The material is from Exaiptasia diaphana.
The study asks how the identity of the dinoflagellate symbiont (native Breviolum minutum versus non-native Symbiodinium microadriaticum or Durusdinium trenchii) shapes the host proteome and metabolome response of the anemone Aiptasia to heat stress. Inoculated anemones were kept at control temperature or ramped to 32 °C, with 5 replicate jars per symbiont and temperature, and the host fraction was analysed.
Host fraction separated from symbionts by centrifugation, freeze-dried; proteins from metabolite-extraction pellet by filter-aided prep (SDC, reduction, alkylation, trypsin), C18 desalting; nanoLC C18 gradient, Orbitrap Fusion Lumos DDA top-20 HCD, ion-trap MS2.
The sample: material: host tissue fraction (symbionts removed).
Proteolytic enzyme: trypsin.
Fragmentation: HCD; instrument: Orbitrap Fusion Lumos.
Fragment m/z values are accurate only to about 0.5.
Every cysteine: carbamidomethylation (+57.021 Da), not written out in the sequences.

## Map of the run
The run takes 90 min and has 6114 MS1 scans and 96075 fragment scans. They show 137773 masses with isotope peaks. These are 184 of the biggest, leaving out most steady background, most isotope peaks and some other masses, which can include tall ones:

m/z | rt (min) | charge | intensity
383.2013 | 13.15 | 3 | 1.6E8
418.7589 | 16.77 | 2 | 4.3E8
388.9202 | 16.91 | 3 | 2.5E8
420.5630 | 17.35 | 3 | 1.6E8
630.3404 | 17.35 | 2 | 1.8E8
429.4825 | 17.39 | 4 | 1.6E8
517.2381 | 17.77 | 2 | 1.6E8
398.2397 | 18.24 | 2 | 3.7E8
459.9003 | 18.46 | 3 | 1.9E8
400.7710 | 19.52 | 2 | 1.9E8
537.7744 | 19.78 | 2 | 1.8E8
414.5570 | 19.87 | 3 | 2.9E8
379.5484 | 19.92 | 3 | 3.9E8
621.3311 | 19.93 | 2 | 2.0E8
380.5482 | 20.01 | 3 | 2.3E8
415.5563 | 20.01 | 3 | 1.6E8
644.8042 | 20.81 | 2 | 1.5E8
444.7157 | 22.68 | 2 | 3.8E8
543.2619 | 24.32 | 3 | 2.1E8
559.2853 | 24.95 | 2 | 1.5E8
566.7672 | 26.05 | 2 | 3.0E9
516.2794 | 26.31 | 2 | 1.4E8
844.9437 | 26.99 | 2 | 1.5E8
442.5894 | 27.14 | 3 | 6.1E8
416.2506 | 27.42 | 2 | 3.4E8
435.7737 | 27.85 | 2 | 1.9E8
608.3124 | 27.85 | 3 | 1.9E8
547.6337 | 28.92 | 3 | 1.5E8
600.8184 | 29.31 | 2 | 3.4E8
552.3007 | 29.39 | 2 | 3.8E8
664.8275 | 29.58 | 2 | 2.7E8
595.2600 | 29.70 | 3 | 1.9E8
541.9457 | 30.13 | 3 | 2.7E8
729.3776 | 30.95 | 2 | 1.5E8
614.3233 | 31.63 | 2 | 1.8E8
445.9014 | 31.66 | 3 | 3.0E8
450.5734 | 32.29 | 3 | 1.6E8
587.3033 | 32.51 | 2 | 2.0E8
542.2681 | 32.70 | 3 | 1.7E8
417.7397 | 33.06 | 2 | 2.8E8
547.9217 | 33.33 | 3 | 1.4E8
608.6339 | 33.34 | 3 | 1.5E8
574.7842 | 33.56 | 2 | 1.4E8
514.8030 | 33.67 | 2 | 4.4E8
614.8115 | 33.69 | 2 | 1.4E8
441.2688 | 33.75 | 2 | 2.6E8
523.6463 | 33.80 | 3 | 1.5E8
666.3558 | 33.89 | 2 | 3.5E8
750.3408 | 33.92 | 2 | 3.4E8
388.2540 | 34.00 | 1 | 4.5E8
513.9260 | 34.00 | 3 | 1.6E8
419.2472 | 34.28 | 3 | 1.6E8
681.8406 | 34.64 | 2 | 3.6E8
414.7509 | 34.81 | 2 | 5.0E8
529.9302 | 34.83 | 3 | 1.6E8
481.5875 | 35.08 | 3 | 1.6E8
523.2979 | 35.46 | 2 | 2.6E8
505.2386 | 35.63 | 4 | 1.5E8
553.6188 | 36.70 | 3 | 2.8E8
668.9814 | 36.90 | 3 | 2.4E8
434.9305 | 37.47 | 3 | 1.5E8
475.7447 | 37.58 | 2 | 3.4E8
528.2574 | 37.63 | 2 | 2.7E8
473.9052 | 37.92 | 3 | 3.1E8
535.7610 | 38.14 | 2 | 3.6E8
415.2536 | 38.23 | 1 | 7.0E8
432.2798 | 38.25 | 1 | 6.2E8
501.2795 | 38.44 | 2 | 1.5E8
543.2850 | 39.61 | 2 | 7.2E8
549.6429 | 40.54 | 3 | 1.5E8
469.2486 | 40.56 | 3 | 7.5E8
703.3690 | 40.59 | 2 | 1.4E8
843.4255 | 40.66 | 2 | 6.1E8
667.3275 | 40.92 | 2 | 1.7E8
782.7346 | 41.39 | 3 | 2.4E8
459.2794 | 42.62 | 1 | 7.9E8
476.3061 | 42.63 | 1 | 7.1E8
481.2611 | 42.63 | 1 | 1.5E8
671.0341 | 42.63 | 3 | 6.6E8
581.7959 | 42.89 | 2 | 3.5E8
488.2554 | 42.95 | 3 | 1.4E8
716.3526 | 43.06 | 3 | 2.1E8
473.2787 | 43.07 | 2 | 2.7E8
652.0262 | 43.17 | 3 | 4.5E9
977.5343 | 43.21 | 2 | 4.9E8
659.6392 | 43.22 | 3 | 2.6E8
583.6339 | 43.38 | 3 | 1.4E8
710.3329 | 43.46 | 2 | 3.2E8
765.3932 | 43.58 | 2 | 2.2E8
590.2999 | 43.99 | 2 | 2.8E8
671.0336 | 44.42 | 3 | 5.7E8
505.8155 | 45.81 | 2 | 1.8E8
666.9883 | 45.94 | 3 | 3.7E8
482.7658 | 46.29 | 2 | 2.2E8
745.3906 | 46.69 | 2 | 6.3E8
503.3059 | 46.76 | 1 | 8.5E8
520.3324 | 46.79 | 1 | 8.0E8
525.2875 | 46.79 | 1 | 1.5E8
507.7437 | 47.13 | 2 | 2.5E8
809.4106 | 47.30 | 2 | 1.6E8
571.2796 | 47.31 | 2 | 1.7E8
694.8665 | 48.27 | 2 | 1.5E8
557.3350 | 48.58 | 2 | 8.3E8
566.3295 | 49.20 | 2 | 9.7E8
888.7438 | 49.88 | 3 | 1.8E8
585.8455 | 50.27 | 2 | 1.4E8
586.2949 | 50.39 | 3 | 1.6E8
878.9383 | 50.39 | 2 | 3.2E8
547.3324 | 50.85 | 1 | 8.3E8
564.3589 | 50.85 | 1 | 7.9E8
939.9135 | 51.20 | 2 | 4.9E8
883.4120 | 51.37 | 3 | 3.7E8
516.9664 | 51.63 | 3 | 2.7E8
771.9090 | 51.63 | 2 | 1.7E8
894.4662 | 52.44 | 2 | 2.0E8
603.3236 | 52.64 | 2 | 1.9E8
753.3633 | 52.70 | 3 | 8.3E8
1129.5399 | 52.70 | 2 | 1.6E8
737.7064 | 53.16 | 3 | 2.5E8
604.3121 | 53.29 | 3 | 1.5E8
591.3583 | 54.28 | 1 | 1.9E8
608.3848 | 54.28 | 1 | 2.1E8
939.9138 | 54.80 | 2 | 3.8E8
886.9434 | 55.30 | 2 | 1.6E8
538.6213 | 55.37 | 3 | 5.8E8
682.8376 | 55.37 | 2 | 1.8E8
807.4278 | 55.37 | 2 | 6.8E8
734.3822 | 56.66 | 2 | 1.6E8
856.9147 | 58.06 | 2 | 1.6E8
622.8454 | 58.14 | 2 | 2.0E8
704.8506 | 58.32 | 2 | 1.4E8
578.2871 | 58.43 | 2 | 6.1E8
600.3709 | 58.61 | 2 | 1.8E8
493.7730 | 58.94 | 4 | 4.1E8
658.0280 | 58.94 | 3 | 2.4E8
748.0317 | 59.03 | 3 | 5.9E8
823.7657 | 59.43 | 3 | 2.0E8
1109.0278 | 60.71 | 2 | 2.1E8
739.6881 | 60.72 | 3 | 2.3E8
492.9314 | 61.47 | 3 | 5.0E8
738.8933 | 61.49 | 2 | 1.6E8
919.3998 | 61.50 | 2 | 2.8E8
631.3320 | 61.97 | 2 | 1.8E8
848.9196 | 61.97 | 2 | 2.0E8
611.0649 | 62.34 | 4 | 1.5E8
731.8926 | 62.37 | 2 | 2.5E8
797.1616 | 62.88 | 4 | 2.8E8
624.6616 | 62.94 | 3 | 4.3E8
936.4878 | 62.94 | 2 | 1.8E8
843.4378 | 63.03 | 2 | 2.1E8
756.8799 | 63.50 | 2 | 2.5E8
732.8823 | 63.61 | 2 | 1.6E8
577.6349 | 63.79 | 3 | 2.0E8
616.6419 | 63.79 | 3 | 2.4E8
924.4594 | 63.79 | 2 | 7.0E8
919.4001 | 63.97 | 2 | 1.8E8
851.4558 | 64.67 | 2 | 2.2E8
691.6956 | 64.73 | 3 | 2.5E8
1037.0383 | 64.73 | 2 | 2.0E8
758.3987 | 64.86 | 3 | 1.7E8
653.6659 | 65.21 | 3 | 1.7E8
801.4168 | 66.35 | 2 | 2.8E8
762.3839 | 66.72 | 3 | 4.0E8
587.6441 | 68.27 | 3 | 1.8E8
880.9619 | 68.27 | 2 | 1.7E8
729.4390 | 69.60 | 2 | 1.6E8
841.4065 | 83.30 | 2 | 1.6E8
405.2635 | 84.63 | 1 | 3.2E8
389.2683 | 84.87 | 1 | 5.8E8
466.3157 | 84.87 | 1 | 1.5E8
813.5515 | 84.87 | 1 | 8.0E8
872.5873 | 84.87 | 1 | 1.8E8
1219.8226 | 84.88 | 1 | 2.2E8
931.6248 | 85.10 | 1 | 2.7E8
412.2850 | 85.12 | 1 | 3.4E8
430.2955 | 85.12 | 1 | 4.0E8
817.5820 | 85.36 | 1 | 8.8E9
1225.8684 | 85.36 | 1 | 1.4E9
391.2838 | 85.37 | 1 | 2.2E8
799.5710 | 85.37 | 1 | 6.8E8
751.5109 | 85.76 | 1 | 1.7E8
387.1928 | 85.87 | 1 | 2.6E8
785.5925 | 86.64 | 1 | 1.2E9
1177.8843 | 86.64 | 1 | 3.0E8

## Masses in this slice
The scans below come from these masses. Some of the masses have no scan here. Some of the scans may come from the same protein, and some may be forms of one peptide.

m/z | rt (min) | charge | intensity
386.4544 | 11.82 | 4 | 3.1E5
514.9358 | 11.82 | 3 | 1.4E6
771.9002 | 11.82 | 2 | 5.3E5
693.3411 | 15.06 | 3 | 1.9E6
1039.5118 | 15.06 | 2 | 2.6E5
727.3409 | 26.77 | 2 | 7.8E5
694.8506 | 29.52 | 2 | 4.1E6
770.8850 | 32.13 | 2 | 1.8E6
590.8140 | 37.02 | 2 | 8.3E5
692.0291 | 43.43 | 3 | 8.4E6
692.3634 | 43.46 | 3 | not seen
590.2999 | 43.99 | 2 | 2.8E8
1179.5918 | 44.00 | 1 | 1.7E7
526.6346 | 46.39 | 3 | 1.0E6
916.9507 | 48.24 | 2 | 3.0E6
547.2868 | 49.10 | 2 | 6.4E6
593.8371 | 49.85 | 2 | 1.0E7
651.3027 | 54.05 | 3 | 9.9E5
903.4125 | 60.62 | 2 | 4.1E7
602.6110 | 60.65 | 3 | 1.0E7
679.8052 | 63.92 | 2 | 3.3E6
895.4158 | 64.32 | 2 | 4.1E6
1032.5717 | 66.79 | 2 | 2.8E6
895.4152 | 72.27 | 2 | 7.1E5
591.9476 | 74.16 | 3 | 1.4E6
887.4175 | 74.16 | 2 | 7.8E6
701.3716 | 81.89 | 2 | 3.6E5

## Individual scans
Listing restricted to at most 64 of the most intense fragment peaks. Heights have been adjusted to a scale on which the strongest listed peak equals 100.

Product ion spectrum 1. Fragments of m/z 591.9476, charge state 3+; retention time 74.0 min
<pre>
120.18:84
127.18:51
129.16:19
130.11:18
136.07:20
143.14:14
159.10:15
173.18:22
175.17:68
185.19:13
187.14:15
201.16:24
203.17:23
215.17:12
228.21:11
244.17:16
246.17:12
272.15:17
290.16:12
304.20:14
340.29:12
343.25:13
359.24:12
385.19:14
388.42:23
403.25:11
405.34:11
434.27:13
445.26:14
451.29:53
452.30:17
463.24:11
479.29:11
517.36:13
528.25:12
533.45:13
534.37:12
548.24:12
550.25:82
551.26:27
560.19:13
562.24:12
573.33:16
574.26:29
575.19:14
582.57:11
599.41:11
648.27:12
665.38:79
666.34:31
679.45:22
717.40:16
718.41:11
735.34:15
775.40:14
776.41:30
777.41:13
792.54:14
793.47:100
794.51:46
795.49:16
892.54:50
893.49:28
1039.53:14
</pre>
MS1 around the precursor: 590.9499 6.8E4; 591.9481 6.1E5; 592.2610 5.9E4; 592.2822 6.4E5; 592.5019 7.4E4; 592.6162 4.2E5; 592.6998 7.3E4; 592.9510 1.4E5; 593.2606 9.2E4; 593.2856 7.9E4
Match: AMSIMNSFVQDVFER
Match confidence: 0.99
Alternatives: -
Labelled peaks: 793.47 [y6] | 120.18 [imm F] | 550.25 [y4] | 665.38 [y5] | 175.17 [y1] | 451.29 [y3] | 892.54 [y7] | 794.51 [y6 isotope] | 666.34 [y5 isotope] | 776.41 [y6-NH3] | 893.49 [y7 isotope] | 551.26 [y4 isotope] | 203.17 [b2] | 452.30 [y3 isotope] | 272.15 [b3-H2O] | 717.40 [b7-H2O] | 735.34 [b7] | 1039.53 [y8] | 304.20 [y2] | 775.40 [y6-H2O] | 434.27 [y3-NH3] | 777.41 [y6-NH3 isotope] | 359.24 [b7-H2O++] | 290.16 [b3] | 403.25 [b4]

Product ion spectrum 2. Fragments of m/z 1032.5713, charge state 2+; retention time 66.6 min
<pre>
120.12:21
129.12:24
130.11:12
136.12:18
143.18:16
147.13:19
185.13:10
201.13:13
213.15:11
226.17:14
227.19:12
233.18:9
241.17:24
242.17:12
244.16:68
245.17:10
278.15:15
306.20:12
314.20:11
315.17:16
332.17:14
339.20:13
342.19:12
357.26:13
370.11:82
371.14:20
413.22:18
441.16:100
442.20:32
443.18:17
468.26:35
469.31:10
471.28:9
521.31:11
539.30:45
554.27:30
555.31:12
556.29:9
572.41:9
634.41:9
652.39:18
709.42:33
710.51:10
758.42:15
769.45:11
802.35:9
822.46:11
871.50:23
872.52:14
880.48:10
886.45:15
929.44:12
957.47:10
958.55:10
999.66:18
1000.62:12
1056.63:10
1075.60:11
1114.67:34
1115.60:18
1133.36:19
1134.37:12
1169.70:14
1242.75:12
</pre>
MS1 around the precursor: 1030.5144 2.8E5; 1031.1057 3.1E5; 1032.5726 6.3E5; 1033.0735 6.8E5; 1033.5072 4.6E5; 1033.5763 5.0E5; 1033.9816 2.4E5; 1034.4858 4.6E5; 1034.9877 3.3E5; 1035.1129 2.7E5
Match: [-17.0265]-QINEALGIKPPFETSVIPK
Match confidence: 0.99
Alternatives: -
Labelled peaks: 244.16 [y2] | 539.30 [b5] | 468.26 [b4] | 1114.67 [y10] | 709.42 [b7] | 129.12 [y1-H2O] | 120.12 [imm F] | 147.13 [y1] | 652.39 [b6] | 1115.60 [y10 isotope] | 226.17 [y2-H2O] | 357.26 [y3] | 339.20 [b3] | 1242.75 [y11] | 521.31 [b5-H2O] | 822.46 [b8] | 710.51 [b7 isotope] | 469.31 [b4 isotope] | 634.41 [b6-H2O]

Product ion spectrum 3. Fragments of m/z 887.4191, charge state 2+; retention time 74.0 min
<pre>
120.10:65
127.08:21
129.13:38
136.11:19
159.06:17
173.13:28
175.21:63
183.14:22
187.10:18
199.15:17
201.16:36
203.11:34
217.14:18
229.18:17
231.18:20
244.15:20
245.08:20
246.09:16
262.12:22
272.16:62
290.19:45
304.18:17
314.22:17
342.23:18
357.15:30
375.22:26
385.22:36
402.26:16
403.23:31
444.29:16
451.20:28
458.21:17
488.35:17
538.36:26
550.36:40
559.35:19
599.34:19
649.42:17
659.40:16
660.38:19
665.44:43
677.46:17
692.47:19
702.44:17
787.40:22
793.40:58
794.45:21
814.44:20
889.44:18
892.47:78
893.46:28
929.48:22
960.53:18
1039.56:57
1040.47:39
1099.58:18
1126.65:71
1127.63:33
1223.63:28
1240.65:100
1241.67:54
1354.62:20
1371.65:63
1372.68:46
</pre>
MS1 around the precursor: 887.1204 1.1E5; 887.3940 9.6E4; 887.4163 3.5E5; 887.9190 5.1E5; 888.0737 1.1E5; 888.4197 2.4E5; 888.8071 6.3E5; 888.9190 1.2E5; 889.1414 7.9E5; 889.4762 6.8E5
Same neutral mass as scan 1, in a different charge state and at about the same time. The peaks in common include scan 1's y1, y2, y3, y4, y5, y6, y7 and y8.
Match: AMSIMNSFVQDVFER
Match confidence: 0.99
Alternatives: -
Labelled peaks: 1240.65 [y10] | 892.47 [y7] | 1126.65 [y9] | 120.10 [imm F] | 1371.65 [y11] | 175.21 [y1] | 272.16 [b3-H2O] | 793.40 [y6] | 1039.56 [y8] | 1241.67 [y10 isotope] | 1372.68 [y11 isotope] | 290.19 [b3] | 665.44 [y5] | 550.36 [y4] | 1040.47 [y8 isotope] | 385.22 [b4-H2O] | 203.11 [b2] | 1127.63 [y9 isotope] | 403.23 [b4] | 1223.63 [y10-NH3] | 893.46 [y7 isotope] | 451.20 [y3] | 375.22 [a4] | 262.12 [a3] | 794.45 [y6 isotope] | 1354.62 [y11-NH3] | 304.18 [y2] | 677.46 [y11-H2O++]

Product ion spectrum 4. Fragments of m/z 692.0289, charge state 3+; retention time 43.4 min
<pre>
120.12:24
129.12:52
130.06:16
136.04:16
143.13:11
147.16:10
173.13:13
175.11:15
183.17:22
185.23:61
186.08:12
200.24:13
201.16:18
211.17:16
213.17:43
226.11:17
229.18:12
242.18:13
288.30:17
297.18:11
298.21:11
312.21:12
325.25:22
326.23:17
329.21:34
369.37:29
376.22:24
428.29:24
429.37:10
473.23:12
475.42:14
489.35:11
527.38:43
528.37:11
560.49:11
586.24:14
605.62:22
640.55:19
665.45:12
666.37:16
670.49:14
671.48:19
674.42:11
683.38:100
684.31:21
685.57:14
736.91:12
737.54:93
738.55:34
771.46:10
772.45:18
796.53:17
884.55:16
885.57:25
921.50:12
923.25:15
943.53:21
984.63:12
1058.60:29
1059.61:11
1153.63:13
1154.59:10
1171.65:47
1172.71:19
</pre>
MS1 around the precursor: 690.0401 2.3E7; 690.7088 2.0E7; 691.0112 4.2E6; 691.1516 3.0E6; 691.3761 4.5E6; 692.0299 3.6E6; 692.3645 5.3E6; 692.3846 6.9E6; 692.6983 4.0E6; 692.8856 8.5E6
Match: IKGVESCFGSSGQPLVVPGR
Match confidence: 0.99
Alternatives: -
Labelled peaks: 737.54 [y7] | 527.38 [y5 or b5] | 738.55 [y7 isotope] | 329.21 [y3] | 369.37 [y7++] | 120.12 [imm F] | 428.29 [y4] | 605.62 [b12++] | 640.55 [y6] | 175.11 [y1] | 242.18 [b2] | 1153.63 [y12] | 312.21 [y3-NH3] | 921.50 [b8] | 1154.59 [y12 isotope]

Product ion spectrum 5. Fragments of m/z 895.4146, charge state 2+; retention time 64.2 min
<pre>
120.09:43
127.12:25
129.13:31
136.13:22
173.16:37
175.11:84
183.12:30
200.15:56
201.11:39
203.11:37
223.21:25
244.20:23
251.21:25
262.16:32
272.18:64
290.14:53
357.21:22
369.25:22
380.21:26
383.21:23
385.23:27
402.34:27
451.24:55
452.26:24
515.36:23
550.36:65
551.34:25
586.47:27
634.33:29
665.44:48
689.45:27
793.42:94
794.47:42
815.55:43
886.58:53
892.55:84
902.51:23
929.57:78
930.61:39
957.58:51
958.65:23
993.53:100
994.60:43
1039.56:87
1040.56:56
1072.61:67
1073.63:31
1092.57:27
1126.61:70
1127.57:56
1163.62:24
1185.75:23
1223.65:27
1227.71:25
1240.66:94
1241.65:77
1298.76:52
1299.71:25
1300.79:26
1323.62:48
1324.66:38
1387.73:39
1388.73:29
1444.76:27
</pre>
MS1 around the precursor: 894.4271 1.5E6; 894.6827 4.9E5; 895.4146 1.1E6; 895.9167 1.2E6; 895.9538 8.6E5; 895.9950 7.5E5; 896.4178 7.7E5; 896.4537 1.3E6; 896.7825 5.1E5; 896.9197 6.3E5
Relative to scan 3, this peptide measures about 15.99 Da heavier. The peaks in common include that scan's y3, y4, y5, y6, y7, y8, y9 and y10. Moved by the same mass: scan 3's y11 to 1387.73.
Match: AMSIM[+15.9949]NSFVQDVFER
Match confidence: 0.99
Alternatives: -
Labelled peaks: 793.42 [y6] | 1240.66 [y10] | 1039.56 [y8] | 892.55 [y7] | 175.11 [a2 or y1] | 1241.65 [y10 isotope] | 1126.61 [y9] | 550.36 [y4] | 272.18 [b3-H2O] | 1040.56 [y8 isotope] | 1127.57 [y9 isotope] | 451.24 [y3] | 290.14 [b3] | 886.58 [precursor-H2O++] | 665.44 [y5] | 120.09 [imm F] | 794.47 [y6 isotope] | 1387.73 [y11] | 203.11 [b2] | 262.16 [a3] | 1388.73 [y11 isotope] | 385.23 [b4-H2O] | 1223.65 [y10-NH3 or b11-NH3] | 551.34 [y4 isotope]

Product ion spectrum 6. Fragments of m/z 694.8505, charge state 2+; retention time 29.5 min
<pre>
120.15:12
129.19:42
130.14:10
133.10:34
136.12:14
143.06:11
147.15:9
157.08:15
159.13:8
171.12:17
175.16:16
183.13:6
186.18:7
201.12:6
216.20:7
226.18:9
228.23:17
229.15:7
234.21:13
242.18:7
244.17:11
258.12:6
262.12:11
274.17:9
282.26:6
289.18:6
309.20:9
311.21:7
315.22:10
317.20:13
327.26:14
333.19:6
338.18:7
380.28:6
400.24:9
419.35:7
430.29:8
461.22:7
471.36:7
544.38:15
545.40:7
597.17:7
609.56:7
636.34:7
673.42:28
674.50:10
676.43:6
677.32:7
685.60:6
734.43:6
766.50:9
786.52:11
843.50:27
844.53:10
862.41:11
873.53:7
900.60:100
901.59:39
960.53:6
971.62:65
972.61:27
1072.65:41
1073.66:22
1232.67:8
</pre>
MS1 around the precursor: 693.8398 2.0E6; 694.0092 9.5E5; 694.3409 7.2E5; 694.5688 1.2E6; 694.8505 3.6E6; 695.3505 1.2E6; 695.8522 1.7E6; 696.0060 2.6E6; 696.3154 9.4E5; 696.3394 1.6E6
Match: GVCTAGGIENGVVR
Match confidence: 0.99
Alternatives: -
Labelled peaks: 900.60 [y9] | 971.62 [y10] | 129.19 [a2] | 1072.65 [y11] | 901.59 [y9 isotope] | 673.42 [y6] | 972.61 [y10 isotope] | 843.50 [y8] | 1073.66 [y11 isotope] | 175.16 [y1] | 157.08 [b2] | 544.38 [y5] | 317.20 [b3] | 786.52 [y7] | 844.53 [y8 isotope] | 674.50 [y6 isotope] | 400.24 [b4-H2O] | 274.17 [y2] | 1232.67 [y12] | 430.29 [y4] | 471.36 [b5-H2O] | 461.22 [a5] | 545.40 [y5 isotope] | 289.18 [a3]

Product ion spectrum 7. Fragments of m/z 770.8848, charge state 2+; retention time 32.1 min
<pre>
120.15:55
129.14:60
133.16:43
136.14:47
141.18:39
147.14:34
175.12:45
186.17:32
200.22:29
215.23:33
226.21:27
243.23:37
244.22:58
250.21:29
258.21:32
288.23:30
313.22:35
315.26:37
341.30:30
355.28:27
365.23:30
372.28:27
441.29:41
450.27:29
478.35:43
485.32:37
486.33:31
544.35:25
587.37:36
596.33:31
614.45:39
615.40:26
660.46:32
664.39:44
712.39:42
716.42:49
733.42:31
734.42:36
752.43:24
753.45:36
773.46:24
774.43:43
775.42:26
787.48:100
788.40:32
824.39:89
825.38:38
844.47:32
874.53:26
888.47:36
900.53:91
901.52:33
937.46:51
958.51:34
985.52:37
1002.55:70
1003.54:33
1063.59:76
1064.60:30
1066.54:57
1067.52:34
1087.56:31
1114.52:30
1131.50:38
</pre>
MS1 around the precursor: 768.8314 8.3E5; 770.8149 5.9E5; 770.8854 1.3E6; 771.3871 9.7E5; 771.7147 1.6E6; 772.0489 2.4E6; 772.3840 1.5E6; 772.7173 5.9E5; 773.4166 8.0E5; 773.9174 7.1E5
Match: LSNYYIAETNQPK
Match confidence: 0.99
Alternatives: -
Labelled peaks: 787.48 [y7] | 900.53 [y8] | 1063.59 [y9] | 129.14 [y1-H2O] | 244.22 [y2] | 716.42 [y6] | 136.14 [imm Y] | 478.35 [b4] | 315.26 [b3] | 587.37 [y5] | 147.14 [y1] | 901.52 [y8 isotope] | 788.40 [y7 isotope] | 486.33 [y4] | 1064.60 [y9 isotope] | 450.27 [a4] | 355.28 [y3-NH3] | 226.21 [y2-H2O] | 372.28 [y3]

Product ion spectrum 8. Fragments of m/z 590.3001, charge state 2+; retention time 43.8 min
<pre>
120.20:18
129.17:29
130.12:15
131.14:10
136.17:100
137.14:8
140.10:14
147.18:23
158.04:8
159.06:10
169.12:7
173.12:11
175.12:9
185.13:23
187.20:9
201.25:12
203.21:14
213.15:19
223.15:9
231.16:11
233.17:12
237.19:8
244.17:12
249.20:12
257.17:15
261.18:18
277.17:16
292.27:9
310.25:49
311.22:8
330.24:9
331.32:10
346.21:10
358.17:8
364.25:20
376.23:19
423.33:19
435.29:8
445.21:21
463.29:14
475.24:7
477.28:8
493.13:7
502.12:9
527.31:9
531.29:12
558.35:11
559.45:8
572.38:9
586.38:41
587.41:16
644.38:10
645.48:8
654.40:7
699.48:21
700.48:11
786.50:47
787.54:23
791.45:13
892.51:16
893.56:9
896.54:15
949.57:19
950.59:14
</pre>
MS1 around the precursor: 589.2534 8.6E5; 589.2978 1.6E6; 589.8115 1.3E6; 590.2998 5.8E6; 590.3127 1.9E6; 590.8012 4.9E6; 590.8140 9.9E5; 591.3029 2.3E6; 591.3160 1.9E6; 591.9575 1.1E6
Match: ETYSIYIYK
Match confidence: 0.99
Alternatives: -
Labelled peaks: 136.17 [imm Y] | 310.25 [y2] | 786.50 [y6] | 586.38 [y4] | 129.17 [y1-H2O] | 787.54 [y6 isotope] | 147.18 [y1] | 699.48 [y5] | 949.57 [y7] | 423.33 [y3] | 213.15 [b2-H2O] | 376.23 [b3-H2O] | 587.41 [y4 isotope] | 950.59 [y7 isotope] | 203.21 [a2] | 463.29 [b4-H2O] | 231.16 [b2] | 700.48 [y5 isotope] | 292.27 [y2-H2O] | 475.24 [y7++]

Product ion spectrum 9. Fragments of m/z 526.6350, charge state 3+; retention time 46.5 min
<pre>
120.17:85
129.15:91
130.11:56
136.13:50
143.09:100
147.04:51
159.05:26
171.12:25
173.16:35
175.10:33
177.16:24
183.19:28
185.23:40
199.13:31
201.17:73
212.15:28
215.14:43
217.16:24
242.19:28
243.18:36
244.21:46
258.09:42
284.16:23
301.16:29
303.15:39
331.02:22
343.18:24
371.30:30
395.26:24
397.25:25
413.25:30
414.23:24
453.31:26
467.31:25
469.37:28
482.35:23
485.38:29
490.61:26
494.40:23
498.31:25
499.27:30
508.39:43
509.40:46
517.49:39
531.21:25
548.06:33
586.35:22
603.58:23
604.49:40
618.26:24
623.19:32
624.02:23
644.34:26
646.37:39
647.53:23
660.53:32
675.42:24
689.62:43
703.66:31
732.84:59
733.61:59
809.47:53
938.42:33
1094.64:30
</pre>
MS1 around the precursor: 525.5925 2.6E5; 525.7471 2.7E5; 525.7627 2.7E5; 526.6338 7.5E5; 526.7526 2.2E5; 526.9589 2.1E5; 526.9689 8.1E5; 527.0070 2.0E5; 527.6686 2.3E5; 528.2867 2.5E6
Match: ISGLIYEETRGVLK
Match confidence: 0.90
Alternatives: -
Labelled peaks: 129.15 [y1-H2O] | 201.17 [b2] | 732.84 [y13++] | 147.04 [y1] | 136.13 [imm Y] | 689.62 [y12++] | 258.09 [b3] | 604.49 [y10++] | 173.16 [a2] | 548.06 [y9++] | 1094.64 [y9] | 371.30 [b4] | 242.19 [y2-H2O] | 183.19 [b2-H2O] | 453.31 [b8++] | 343.18 [a4]

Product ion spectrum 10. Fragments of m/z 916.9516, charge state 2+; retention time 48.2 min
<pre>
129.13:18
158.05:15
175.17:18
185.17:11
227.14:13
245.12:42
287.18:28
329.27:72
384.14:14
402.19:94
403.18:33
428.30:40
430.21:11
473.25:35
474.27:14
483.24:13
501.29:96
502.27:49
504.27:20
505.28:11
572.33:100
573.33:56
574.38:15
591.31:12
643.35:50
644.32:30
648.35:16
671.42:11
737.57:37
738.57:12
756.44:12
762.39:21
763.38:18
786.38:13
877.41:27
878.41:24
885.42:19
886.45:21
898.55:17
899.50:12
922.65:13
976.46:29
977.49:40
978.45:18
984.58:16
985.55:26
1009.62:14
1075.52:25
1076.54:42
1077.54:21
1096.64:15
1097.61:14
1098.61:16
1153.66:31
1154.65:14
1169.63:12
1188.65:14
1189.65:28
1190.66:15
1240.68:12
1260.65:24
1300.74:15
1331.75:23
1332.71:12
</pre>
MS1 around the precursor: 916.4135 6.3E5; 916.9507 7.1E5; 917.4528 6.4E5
Compared with scan 4, the neutral mass is about 241.18 Da lighter. Shared peaks include that scan's y1, y3, y4, y7 and y12.
Match: GVESCFGSSGQPLVVPGR
Match confidence: 0.90
Alternatives: -
Labelled peaks: 329.27 [y3] | 428.30 [y4] | 737.57 [y7] | 1153.66 [y12] | 129.13 [a2] | 175.17 [y1] | 1300.74 [y13] | 1096.64 [y11] | 1009.62 [y10] | 1154.65 [y12 isotope] | 922.65 [y9] | 738.57 [y7 isotope]

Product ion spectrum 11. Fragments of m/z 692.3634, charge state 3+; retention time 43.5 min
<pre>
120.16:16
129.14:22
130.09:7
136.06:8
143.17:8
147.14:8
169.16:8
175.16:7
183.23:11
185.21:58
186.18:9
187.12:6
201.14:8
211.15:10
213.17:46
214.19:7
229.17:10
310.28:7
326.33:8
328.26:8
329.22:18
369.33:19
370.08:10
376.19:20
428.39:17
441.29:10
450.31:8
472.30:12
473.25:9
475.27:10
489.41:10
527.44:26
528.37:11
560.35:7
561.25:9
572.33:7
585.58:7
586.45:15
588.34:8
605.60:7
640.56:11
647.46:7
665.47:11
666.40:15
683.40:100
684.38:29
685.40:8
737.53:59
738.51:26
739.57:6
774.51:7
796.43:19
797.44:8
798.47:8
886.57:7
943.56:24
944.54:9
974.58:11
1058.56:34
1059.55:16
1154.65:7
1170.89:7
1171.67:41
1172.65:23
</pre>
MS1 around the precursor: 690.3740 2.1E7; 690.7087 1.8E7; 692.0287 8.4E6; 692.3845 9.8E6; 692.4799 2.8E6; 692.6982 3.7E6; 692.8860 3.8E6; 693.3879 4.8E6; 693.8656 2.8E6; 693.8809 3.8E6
Match: IKGVESCFGSSGQPLVVPGR isolated at M+1
Match confidence: 0.90
Alternatives: -
Labelled peaks: 737.53 [y7] | 738.51 [y7 isotope] | 527.44 [y5 or b5] | 369.33 [y7++] | 329.22 [y3] | 428.39 [y4] | 120.16 [imm F] | 586.45 [a6] | 640.56 [y6] | 175.16 [y1] | 605.60 [b12++]

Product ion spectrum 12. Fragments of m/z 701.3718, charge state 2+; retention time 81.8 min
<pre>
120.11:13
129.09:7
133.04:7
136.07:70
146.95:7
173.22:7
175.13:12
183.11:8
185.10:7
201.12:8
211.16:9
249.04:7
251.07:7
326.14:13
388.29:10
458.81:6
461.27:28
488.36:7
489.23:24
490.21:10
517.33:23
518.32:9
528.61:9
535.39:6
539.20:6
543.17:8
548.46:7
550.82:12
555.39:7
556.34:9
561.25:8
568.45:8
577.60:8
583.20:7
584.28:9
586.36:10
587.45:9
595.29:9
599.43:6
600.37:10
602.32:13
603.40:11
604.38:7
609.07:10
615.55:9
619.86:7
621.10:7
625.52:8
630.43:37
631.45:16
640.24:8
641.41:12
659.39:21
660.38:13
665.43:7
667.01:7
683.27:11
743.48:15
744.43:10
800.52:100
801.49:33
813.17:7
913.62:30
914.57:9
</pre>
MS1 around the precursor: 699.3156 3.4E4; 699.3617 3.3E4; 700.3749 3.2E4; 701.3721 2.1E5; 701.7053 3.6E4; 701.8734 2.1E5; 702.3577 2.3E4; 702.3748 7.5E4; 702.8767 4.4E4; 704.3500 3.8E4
Match: [-17.0265]-QVDYLGLLENVR
Match confidence: 0.99
Alternatives: -
Labelled peaks: 800.52 [y7] | 136.07 [imm Y] | 630.43 [y5] | 801.49 [y7 isotope] | 913.62 [y8] | 461.27 [a4] | 489.23 [b4] | 517.33 [y4] | 659.39 [b6] | 631.45 [y5 isotope] | 743.48 [y6] | 326.14 [b3] | 602.32 [b5] | 641.41 [b6-H2O] | 175.13 [y1] | 490.21 [b4 isotope] | 388.29 [y3] | 914.57 [y8 isotope] | 211.16 [b2] | 518.32 [y4 isotope] | 584.28 [b5-H2O] | 183.11 [a2]

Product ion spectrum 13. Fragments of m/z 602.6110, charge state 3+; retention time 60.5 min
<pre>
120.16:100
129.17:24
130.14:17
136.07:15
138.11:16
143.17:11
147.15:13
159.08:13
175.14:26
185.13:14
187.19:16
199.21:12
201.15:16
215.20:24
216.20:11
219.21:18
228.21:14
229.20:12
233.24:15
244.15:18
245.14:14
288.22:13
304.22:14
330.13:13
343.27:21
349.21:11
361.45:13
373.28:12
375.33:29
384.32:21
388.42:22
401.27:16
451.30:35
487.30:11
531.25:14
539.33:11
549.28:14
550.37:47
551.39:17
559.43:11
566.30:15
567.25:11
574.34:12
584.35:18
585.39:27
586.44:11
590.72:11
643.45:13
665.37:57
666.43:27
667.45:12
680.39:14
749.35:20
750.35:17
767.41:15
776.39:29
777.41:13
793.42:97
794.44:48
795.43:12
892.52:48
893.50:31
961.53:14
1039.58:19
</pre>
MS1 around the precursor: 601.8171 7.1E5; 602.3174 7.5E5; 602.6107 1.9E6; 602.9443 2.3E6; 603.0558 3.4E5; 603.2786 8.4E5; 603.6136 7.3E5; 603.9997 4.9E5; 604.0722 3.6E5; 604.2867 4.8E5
Against scan 5, the neutral mass is about 16.00 Da heavier. The peaks in common include scan 5's y3, y4, y5, y6, y7 and y8. Moved by the same mass: that scan's b2 to 219.21.
Match: AM[+15.9949]SIM[+15.9949]NSFVQDVFER
Match confidence: 0.99
Alternatives: -
Labelled peaks: 120.16 [imm F] | 793.42 [y6] | 665.37 [y5] | 892.52 [y7] | 550.37 [y4] | 451.30 [y3] | 893.50 [y7 isotope] | 776.39 [y6-NH3] | 375.33 [b7-H2O++] | 666.43 [y5 isotope] | 175.14 [y1] | 384.32 [b7++] | 749.35 [b7-H2O] | 1039.58 [y8] | 219.21 [b2] | 551.39 [y4 isotope] | 201.15 [b2-H2O] | 401.27 [b4-H2O] | 566.30 [b5] | 767.41 [b7] | 680.39 [b6] | 304.22 [y2] | 777.41 [y6-NH3 isotope]

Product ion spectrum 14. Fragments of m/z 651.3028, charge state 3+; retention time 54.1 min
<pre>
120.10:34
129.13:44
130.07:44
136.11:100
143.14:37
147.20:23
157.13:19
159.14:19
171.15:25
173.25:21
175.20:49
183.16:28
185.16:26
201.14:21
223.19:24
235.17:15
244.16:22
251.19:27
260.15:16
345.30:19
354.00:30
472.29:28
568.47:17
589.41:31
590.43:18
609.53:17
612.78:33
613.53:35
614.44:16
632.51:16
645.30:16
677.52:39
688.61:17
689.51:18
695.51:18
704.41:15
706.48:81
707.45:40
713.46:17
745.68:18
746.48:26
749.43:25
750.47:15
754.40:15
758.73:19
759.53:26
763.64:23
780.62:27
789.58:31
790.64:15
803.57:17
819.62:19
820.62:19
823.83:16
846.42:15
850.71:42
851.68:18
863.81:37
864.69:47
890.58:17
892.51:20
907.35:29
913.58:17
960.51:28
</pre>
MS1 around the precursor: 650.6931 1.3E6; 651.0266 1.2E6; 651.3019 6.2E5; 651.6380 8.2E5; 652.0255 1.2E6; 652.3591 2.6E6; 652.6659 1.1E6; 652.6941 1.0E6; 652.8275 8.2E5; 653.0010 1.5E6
Match: no peptide assigned

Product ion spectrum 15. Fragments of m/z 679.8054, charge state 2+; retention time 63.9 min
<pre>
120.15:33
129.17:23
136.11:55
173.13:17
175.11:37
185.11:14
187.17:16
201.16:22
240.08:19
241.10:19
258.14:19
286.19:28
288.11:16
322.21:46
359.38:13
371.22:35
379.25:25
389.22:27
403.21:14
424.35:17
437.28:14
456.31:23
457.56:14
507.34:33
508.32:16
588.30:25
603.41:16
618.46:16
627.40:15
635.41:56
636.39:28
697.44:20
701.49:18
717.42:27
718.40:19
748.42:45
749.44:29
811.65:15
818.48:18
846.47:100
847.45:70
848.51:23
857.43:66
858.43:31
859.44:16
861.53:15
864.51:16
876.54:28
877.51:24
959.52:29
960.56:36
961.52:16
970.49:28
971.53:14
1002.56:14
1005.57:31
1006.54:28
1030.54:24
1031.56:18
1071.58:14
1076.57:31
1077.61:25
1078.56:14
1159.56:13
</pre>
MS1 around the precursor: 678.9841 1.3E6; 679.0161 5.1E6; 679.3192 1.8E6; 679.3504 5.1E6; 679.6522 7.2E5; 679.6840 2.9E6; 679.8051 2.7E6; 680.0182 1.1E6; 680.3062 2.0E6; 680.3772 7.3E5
Match: DGDTICFIDFR
Match confidence: 0.99
Alternatives: -
Labelled peaks: 857.43 [y6] | 322.21 [y2] | 175.11 [y1] | 371.22 [b4-H2O] | 120.15 [imm F] | 858.43 [y6 isotope] | 970.49 [y7] | 389.22 [b4] | 697.44 [y5] | 173.13 [b2] | 288.11 [b3] | 1071.58 [y8] | 971.53 [y7 isotope] | 437.28 [y3]

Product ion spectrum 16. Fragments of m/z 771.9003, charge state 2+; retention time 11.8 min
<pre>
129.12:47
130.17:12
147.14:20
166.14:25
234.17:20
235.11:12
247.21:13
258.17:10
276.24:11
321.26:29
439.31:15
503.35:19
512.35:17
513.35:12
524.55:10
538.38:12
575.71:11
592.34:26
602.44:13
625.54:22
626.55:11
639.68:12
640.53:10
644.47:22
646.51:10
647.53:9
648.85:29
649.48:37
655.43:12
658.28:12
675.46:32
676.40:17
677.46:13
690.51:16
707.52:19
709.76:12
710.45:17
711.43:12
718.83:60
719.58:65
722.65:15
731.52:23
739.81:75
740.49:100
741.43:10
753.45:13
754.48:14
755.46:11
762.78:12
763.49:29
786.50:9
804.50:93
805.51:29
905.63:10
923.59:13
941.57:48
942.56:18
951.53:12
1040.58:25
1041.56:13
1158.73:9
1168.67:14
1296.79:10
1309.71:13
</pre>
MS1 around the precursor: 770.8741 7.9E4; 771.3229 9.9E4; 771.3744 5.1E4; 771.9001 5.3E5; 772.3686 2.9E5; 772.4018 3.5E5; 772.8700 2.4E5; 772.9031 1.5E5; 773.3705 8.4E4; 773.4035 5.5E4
Match: VM[+15.9949]KQVHPDTGISSK
Match confidence: 0.99
Alternatives: -
Labelled peaks: 804.50 [y8] | 941.57 [y9] | 129.12 [y1-H2O] | 321.26 [y3] | 805.51 [y8 isotope] | 592.34 [y6] | 1040.58 [y10] | 234.17 [y2] | 147.14 [y1] | 707.52 [y7] | 503.35 [b4] | 942.56 [y9 isotope] | 722.65 [y13++] | 1168.67 [y11] | 602.44 [b5] | 923.59 [a8 or y9-H2O] | 1309.71 [b12] | 247.21 [b2] | 1041.56 [y10 isotope] | 655.43 [b12++] | 951.53 [b8] | 1296.79 [y12] | 786.50 [y8-H2O]

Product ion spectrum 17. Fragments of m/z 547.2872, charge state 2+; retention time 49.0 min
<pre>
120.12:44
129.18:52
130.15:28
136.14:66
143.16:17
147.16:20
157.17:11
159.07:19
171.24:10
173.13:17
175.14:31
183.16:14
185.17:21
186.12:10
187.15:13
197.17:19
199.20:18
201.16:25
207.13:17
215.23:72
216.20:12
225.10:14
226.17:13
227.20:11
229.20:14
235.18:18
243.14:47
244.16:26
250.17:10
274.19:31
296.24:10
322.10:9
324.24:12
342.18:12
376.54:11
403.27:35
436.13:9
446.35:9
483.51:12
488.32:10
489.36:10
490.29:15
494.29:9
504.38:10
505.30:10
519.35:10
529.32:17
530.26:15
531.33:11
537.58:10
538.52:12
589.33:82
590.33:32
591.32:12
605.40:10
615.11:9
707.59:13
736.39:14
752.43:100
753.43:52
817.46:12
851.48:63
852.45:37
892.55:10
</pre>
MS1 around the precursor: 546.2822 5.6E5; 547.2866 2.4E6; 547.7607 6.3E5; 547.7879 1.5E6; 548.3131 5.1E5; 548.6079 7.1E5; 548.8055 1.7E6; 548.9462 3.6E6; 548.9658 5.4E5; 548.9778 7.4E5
Match: ELVYWEVR
Match confidence: 0.99
Alternatives: -
Labelled peaks: 752.43 [y5] | 589.33 [y4] | 215.23 [a2] | 136.14 [imm Y] | 851.48 [y6] | 753.43 [y5 isotope] | 243.14 [b2] | 852.45 [y6 isotope] | 403.27 [y3] | 590.33 [y4 isotope] | 175.14 [y1] | 274.19 [y2] | 159.07 [imm W] | 225.10 [b2-H2O] | 324.24 [b3-H2O] | 538.52 [precursor-H2O++] | 342.18 [b3] | 157.17 [y1-H2O] | 505.30 [b4]

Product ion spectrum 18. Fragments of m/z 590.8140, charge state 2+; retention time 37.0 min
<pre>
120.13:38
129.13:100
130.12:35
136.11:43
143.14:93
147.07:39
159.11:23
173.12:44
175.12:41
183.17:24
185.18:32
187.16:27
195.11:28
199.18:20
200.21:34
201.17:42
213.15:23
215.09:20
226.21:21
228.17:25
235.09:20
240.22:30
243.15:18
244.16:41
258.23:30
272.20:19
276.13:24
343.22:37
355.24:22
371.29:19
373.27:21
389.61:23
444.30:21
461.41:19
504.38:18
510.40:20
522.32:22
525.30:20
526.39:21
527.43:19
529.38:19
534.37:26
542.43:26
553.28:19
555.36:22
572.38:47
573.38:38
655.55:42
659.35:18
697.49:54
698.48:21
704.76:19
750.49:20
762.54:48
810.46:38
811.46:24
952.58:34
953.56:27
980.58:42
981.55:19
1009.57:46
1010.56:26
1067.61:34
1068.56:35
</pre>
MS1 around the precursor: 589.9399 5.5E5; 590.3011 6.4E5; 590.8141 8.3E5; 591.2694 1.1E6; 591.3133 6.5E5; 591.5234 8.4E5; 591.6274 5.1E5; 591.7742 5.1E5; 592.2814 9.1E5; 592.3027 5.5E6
Relative to scan 9, the neutral mass is about 397.27 Da lighter. Recurring here: scan 9's b2, b3 and b4. Shifted by that mass: that scan's y9 to 697.49 (y5 here).
Match: ISGLIYEETR
Match confidence: 0.99
Alternatives: -
Labelled peaks: 697.49 [y5] | 173.12 [a2] | 136.11 [imm Y] | 980.58 [y8] | 201.17 [b2] | 175.12 [y1] | 810.46 [y6] | 1067.61 [y9] | 240.22 [b3-H2O] | 258.23 [b3] | 534.37 [y4 or y9++] | 811.46 [y6 isotope] | 276.13 [y2] | 183.17 [b2-H2O] | 698.48 [y5 isotope] | 981.55 [y8 isotope] | 371.29 [b4]

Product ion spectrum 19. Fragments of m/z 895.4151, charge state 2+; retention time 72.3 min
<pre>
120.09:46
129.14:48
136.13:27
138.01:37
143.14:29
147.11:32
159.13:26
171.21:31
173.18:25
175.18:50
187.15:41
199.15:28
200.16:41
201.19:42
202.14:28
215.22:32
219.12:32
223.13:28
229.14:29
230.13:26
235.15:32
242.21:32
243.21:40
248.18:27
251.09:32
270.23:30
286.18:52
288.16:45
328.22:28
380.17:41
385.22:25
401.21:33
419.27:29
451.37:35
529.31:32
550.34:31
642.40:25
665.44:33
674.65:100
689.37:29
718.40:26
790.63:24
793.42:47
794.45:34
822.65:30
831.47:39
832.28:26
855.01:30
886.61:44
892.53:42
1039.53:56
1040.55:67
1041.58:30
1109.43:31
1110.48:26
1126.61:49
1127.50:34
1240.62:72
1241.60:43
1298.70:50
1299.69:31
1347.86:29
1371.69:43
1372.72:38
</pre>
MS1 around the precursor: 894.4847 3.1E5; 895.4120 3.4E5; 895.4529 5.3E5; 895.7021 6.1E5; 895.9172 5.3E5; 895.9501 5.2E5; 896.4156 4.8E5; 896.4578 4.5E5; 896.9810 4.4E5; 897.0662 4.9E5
The same precursor as scan 5, but 8 min later. A modification may sit on another residue here, which would move the fragments between the two sites. Shared peaks include scan 5's y3, y4, y5, y6, y7, y8, y9 and y10.
Match: AM[+15.9949]SIMNSFVQDVFER
Match confidence: 0.99
Alternatives: -
Labelled peaks: 1240.62 [y10] | 1039.53 [y8] | 175.18 [y1] | 1126.61 [y9] | 793.42 [y6] | 120.09 [imm F] | 288.16 [b3-H2O] | 886.61 [precursor-H2O++] | 1241.60 [y10 isotope] | 1371.69 [y11] | 201.19 [b2-H2O] | 892.53 [y7] | 1372.72 [y11 isotope] | 451.37 [y3] | 1127.50 [y9 isotope] | 665.44 [y5] | 401.21 [b4-H2O] | 219.12 [b2] | 550.34 [y4] | 419.27 [b4]

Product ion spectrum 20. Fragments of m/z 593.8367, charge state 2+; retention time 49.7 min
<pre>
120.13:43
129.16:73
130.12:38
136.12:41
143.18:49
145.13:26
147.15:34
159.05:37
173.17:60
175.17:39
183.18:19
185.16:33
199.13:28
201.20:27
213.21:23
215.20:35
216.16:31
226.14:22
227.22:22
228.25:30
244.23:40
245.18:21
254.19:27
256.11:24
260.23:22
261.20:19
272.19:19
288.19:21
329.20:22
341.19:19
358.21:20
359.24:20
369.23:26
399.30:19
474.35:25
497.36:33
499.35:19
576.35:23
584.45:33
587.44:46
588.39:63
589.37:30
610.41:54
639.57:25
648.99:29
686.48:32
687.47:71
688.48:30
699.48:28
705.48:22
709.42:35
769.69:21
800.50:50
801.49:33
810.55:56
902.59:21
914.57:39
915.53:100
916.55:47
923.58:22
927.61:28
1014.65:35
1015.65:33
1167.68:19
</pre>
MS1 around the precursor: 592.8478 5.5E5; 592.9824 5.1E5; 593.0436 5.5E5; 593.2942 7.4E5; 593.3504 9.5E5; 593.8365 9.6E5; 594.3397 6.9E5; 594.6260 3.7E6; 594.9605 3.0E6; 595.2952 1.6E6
Match: ATVDNVIDVIK
Match confidence: 0.99
Alternatives: -
Labelled peaks: 915.53 [y8] | 129.16 [y1-H2O] | 173.17 [b2] | 800.50 [y7] | 916.55 [y8 isotope] | 587.44 [y5] | 244.23 [a3] | 1014.65 [y9] | 147.15 [y1] | 801.49 [y7 isotope] | 686.48 [y6] | 927.61 [b9] | 254.19 [b3-H2O] | 145.13 [a2] | 369.23 [b4-H2O] | 474.35 [y4] | 260.23 [y2] | 272.19 [b3]

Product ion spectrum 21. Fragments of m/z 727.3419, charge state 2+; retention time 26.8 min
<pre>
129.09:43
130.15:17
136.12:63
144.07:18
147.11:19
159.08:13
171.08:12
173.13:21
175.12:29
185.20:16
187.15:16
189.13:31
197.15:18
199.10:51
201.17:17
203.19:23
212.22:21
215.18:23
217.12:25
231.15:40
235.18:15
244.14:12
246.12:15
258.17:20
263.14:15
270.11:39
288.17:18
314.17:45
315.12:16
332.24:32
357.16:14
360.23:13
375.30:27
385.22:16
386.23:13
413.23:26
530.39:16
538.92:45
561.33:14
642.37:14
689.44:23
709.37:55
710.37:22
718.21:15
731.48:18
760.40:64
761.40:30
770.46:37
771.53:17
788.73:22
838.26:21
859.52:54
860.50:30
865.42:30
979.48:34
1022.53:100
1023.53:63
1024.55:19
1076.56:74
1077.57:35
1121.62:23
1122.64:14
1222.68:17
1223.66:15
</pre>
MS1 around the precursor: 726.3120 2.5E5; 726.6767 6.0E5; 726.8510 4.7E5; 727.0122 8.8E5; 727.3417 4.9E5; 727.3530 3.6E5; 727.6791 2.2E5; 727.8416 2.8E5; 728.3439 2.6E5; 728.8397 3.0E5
Match: ITYPNGVSCSEAR
Match confidence: 0.99
Alternatives: -
Labelled peaks: 1076.56 [y10] | 136.12 [imm Y] | 709.37 [y6] | 538.92 [y10++] | 1077.57 [y10 isotope] | 979.48 [y9] | 865.42 [y8] | 175.12 [y1] | 375.30 [y3] | 215.18 [b2] | 710.37 [y6 isotope] | 197.15 [b2-H2O] | 187.15 [a2] | 246.12 [y2] | 561.33 [a5] | 360.23 [b3-H2O]

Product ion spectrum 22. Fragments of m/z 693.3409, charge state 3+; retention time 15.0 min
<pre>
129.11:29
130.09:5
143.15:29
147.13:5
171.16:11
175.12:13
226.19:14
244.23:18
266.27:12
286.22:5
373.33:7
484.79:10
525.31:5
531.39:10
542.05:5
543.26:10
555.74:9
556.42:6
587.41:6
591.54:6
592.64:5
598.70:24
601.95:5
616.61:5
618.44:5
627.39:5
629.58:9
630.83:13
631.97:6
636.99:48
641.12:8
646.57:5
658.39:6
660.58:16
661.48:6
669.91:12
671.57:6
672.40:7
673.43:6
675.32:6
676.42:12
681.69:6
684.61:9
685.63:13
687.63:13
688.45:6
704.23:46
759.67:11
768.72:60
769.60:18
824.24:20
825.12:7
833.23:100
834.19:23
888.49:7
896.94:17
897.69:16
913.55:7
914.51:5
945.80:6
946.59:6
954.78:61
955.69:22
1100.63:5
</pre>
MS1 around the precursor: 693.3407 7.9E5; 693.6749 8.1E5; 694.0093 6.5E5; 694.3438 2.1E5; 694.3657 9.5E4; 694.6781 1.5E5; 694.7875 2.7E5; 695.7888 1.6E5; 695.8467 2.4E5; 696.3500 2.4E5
Match: AVDKEESSSSQGQVDSLRR
Match confidence: 0.99
Alternatives: -
Labelled peaks: 833.23 [y15++] | 954.78 [y17++] | 768.72 [y14++] | 636.99 [y17+++] | 704.23 [y13++] | 143.15 [a2] | 896.94 [y16++] | 660.58 [y12++] | 175.12 [y1] | 687.63 [precursor-H2O+++] | 266.27 [y4++] | 669.91 [y18+++] | 171.16 [b2] | 531.39 [y4] | 543.26 [b5] | 555.74 [y15+++] | 672.40 [b6] | 373.33 [y6++] | 913.55 [y8-NH3] | 658.39 [b13-H2O++] | 286.22 [b3] | 525.31 [b5-H2O] | 914.51 [y8-NH3 isotope]

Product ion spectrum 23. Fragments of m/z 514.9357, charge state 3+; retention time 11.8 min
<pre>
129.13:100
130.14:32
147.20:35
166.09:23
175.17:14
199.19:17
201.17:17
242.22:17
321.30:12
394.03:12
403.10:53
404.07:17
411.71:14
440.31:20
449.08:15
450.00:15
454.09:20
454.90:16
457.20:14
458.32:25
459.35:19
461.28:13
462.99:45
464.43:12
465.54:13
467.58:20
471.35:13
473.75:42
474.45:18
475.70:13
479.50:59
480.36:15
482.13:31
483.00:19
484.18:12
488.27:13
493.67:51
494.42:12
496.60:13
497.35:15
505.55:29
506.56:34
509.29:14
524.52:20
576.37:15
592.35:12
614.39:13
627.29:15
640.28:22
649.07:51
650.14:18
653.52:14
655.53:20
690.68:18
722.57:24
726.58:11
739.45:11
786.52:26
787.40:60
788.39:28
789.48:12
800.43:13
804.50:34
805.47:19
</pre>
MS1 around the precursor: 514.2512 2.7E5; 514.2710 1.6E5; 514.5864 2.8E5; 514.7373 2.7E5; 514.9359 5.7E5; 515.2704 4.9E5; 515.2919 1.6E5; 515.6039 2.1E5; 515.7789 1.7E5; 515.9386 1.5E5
Same neutral mass as scan 16, at another charge and at about the same time. The peaks in common include that scan's b12++, y1, y3, y6, y8 and y13++.
Match: VM[+15.9949]KQVHPDTGISSK
Match confidence: 0.99
Alternatives: -
Labelled peaks: 129.13 [y1-H2O] | 403.10 [y8++] | 649.07 [y12++] | 147.20 [y1] | 804.50 [y8] | 482.13 [y13+++] | 722.57 [y13++] | 655.53 [b12++] | 805.47 [y8 isotope] | 471.35 [y9++] | 592.35 [y6] | 321.30 [y3] | 739.45 [b6]

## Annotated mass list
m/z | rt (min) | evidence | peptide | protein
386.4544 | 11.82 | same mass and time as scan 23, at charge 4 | VM[+15.9949]KQVHPDTGISSK | Histone H4 (A0A913YCL0)
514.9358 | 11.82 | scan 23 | VM[+15.9949]KQVHPDTGISSK | Histone H4 (A0A913YCL0)
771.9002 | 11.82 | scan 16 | VM[+15.9949]KQVHPDTGISSK | Histone H4 (A0A913YCL0)
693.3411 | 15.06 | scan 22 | AVDKEESSSSQGQVDSLRR | tRNA-binding domain-containing protein (A0A913XPS2)
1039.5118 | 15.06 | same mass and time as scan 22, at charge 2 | AVDKEESSSSQGQVDSLRR | tRNA-binding domain-containing protein (A0A913XPS2)
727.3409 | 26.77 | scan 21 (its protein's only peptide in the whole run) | ITYPNGVSCSEAR | Uncharacterized protein (A0A913WU28) (rests on one peptide)
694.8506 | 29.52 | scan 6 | GVCTAGGIENGVVR | tRNA-binding domain-containing protein (A0A913XPS2)
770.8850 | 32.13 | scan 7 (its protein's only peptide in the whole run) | LSNYYIAETNQPK | CYTH domain-containing protein (A0A913XU97) (rests on one peptide)
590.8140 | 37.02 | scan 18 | ISGLIYEETR | Histone H4 (A0A913YCL0)
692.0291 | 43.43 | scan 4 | IKGVESCFGSSGQPLVVPGR | Pleckstrin homology domain-containing family F member 2 (A0A913X1U6)
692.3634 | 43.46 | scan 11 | IKGVESCFGSSGQPLVVPGR isolated at M+1 | Pleckstrin homology domain-containing family F member 2 (A0A913X1U6)
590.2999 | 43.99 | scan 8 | ETYSIYIYK | Histone H4 (A0A913YCL0)
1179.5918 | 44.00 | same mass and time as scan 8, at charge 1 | ETYSIYIYK | Histone H4 (A0A913YCL0)
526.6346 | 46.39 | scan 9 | ISGLIYEETRGVLK | Histone H4 (A0A913YCL0)
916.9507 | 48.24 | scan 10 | GVESCFGSSGQPLVVPGR | Pleckstrin homology domain-containing family F member 2 (A0A913X1U6)
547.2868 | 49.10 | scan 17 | ELVYWEVR | tRNA-binding domain-containing protein (A0A913XPS2)
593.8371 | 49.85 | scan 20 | ATVDNVIDVIK | phosphoglycerate mutase (2,3-diphosphoglycerate-independent) (A0A913XPR5)
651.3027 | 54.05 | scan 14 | unassigned | -
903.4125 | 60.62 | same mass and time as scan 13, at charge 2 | AM[+15.9949]SIM[+15.9949]NSFVQDVFER | Histone H4 (A0A913YCL0)
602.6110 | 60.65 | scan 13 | AM[+15.9949]SIM[+15.9949]NSFVQDVFER | Histone H4 (A0A913YCL0)
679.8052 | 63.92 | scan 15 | DGDTICFIDFR | phosphoglycerate mutase (2,3-diphosphoglycerate-independent) (A0A913XPR5)
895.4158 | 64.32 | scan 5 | AMSIM[+15.9949]NSFVQDVFER | Histone H4 (A0A913YCL0)
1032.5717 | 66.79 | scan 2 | [-17.0265]-QINEALGIKPPFETSVIPK | phosphoglycerate mutase (2,3-diphosphoglycerate-independent) (A0A913XPR5)
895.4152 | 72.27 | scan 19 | AM[+15.9949]SIMNSFVQDVFER | Histone H4 (A0A913YCL0)
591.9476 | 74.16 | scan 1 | AMSIMNSFVQDVFER | Histone H4 (A0A913YCL0)
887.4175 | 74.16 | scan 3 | AMSIMNSFVQDVFER | Histone H4 (A0A913YCL0)
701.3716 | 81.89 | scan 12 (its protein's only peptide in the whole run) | [-17.0265]-QVDYLGLLENVR | Uncharacterized protein (A0A913WU98) (rests on one peptide)

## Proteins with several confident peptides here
- Scans 1, 3, 5, 8, 9, 13, 16, 18, 19 and 23: 5 peptides of Histone H4 (A0A913YCL0). These scans cover residues 47-60 and 137-174 of its 227 residues.
- Scans 2, 15 and 20: 3 peptides of phosphoglycerate mutase (2,3-diphosphoglycerate-independent) (A0A913XPR5). These scans cover residues 217-227, 256-266 and 272-290 of its 515 residues.
- Scans 4, 10 and 11: 2 peptides of Pleckstrin homology domain-containing family F member 2 (A0A913X1U6). These scans cover residues 15-34 of its 235 residues.
- Scans 6, 17 and 22: 3 peptides of tRNA-binding domain-containing protein (A0A913XPS2). These scans cover residues 35-53, 68-75 and 297-310 of its 310 residues.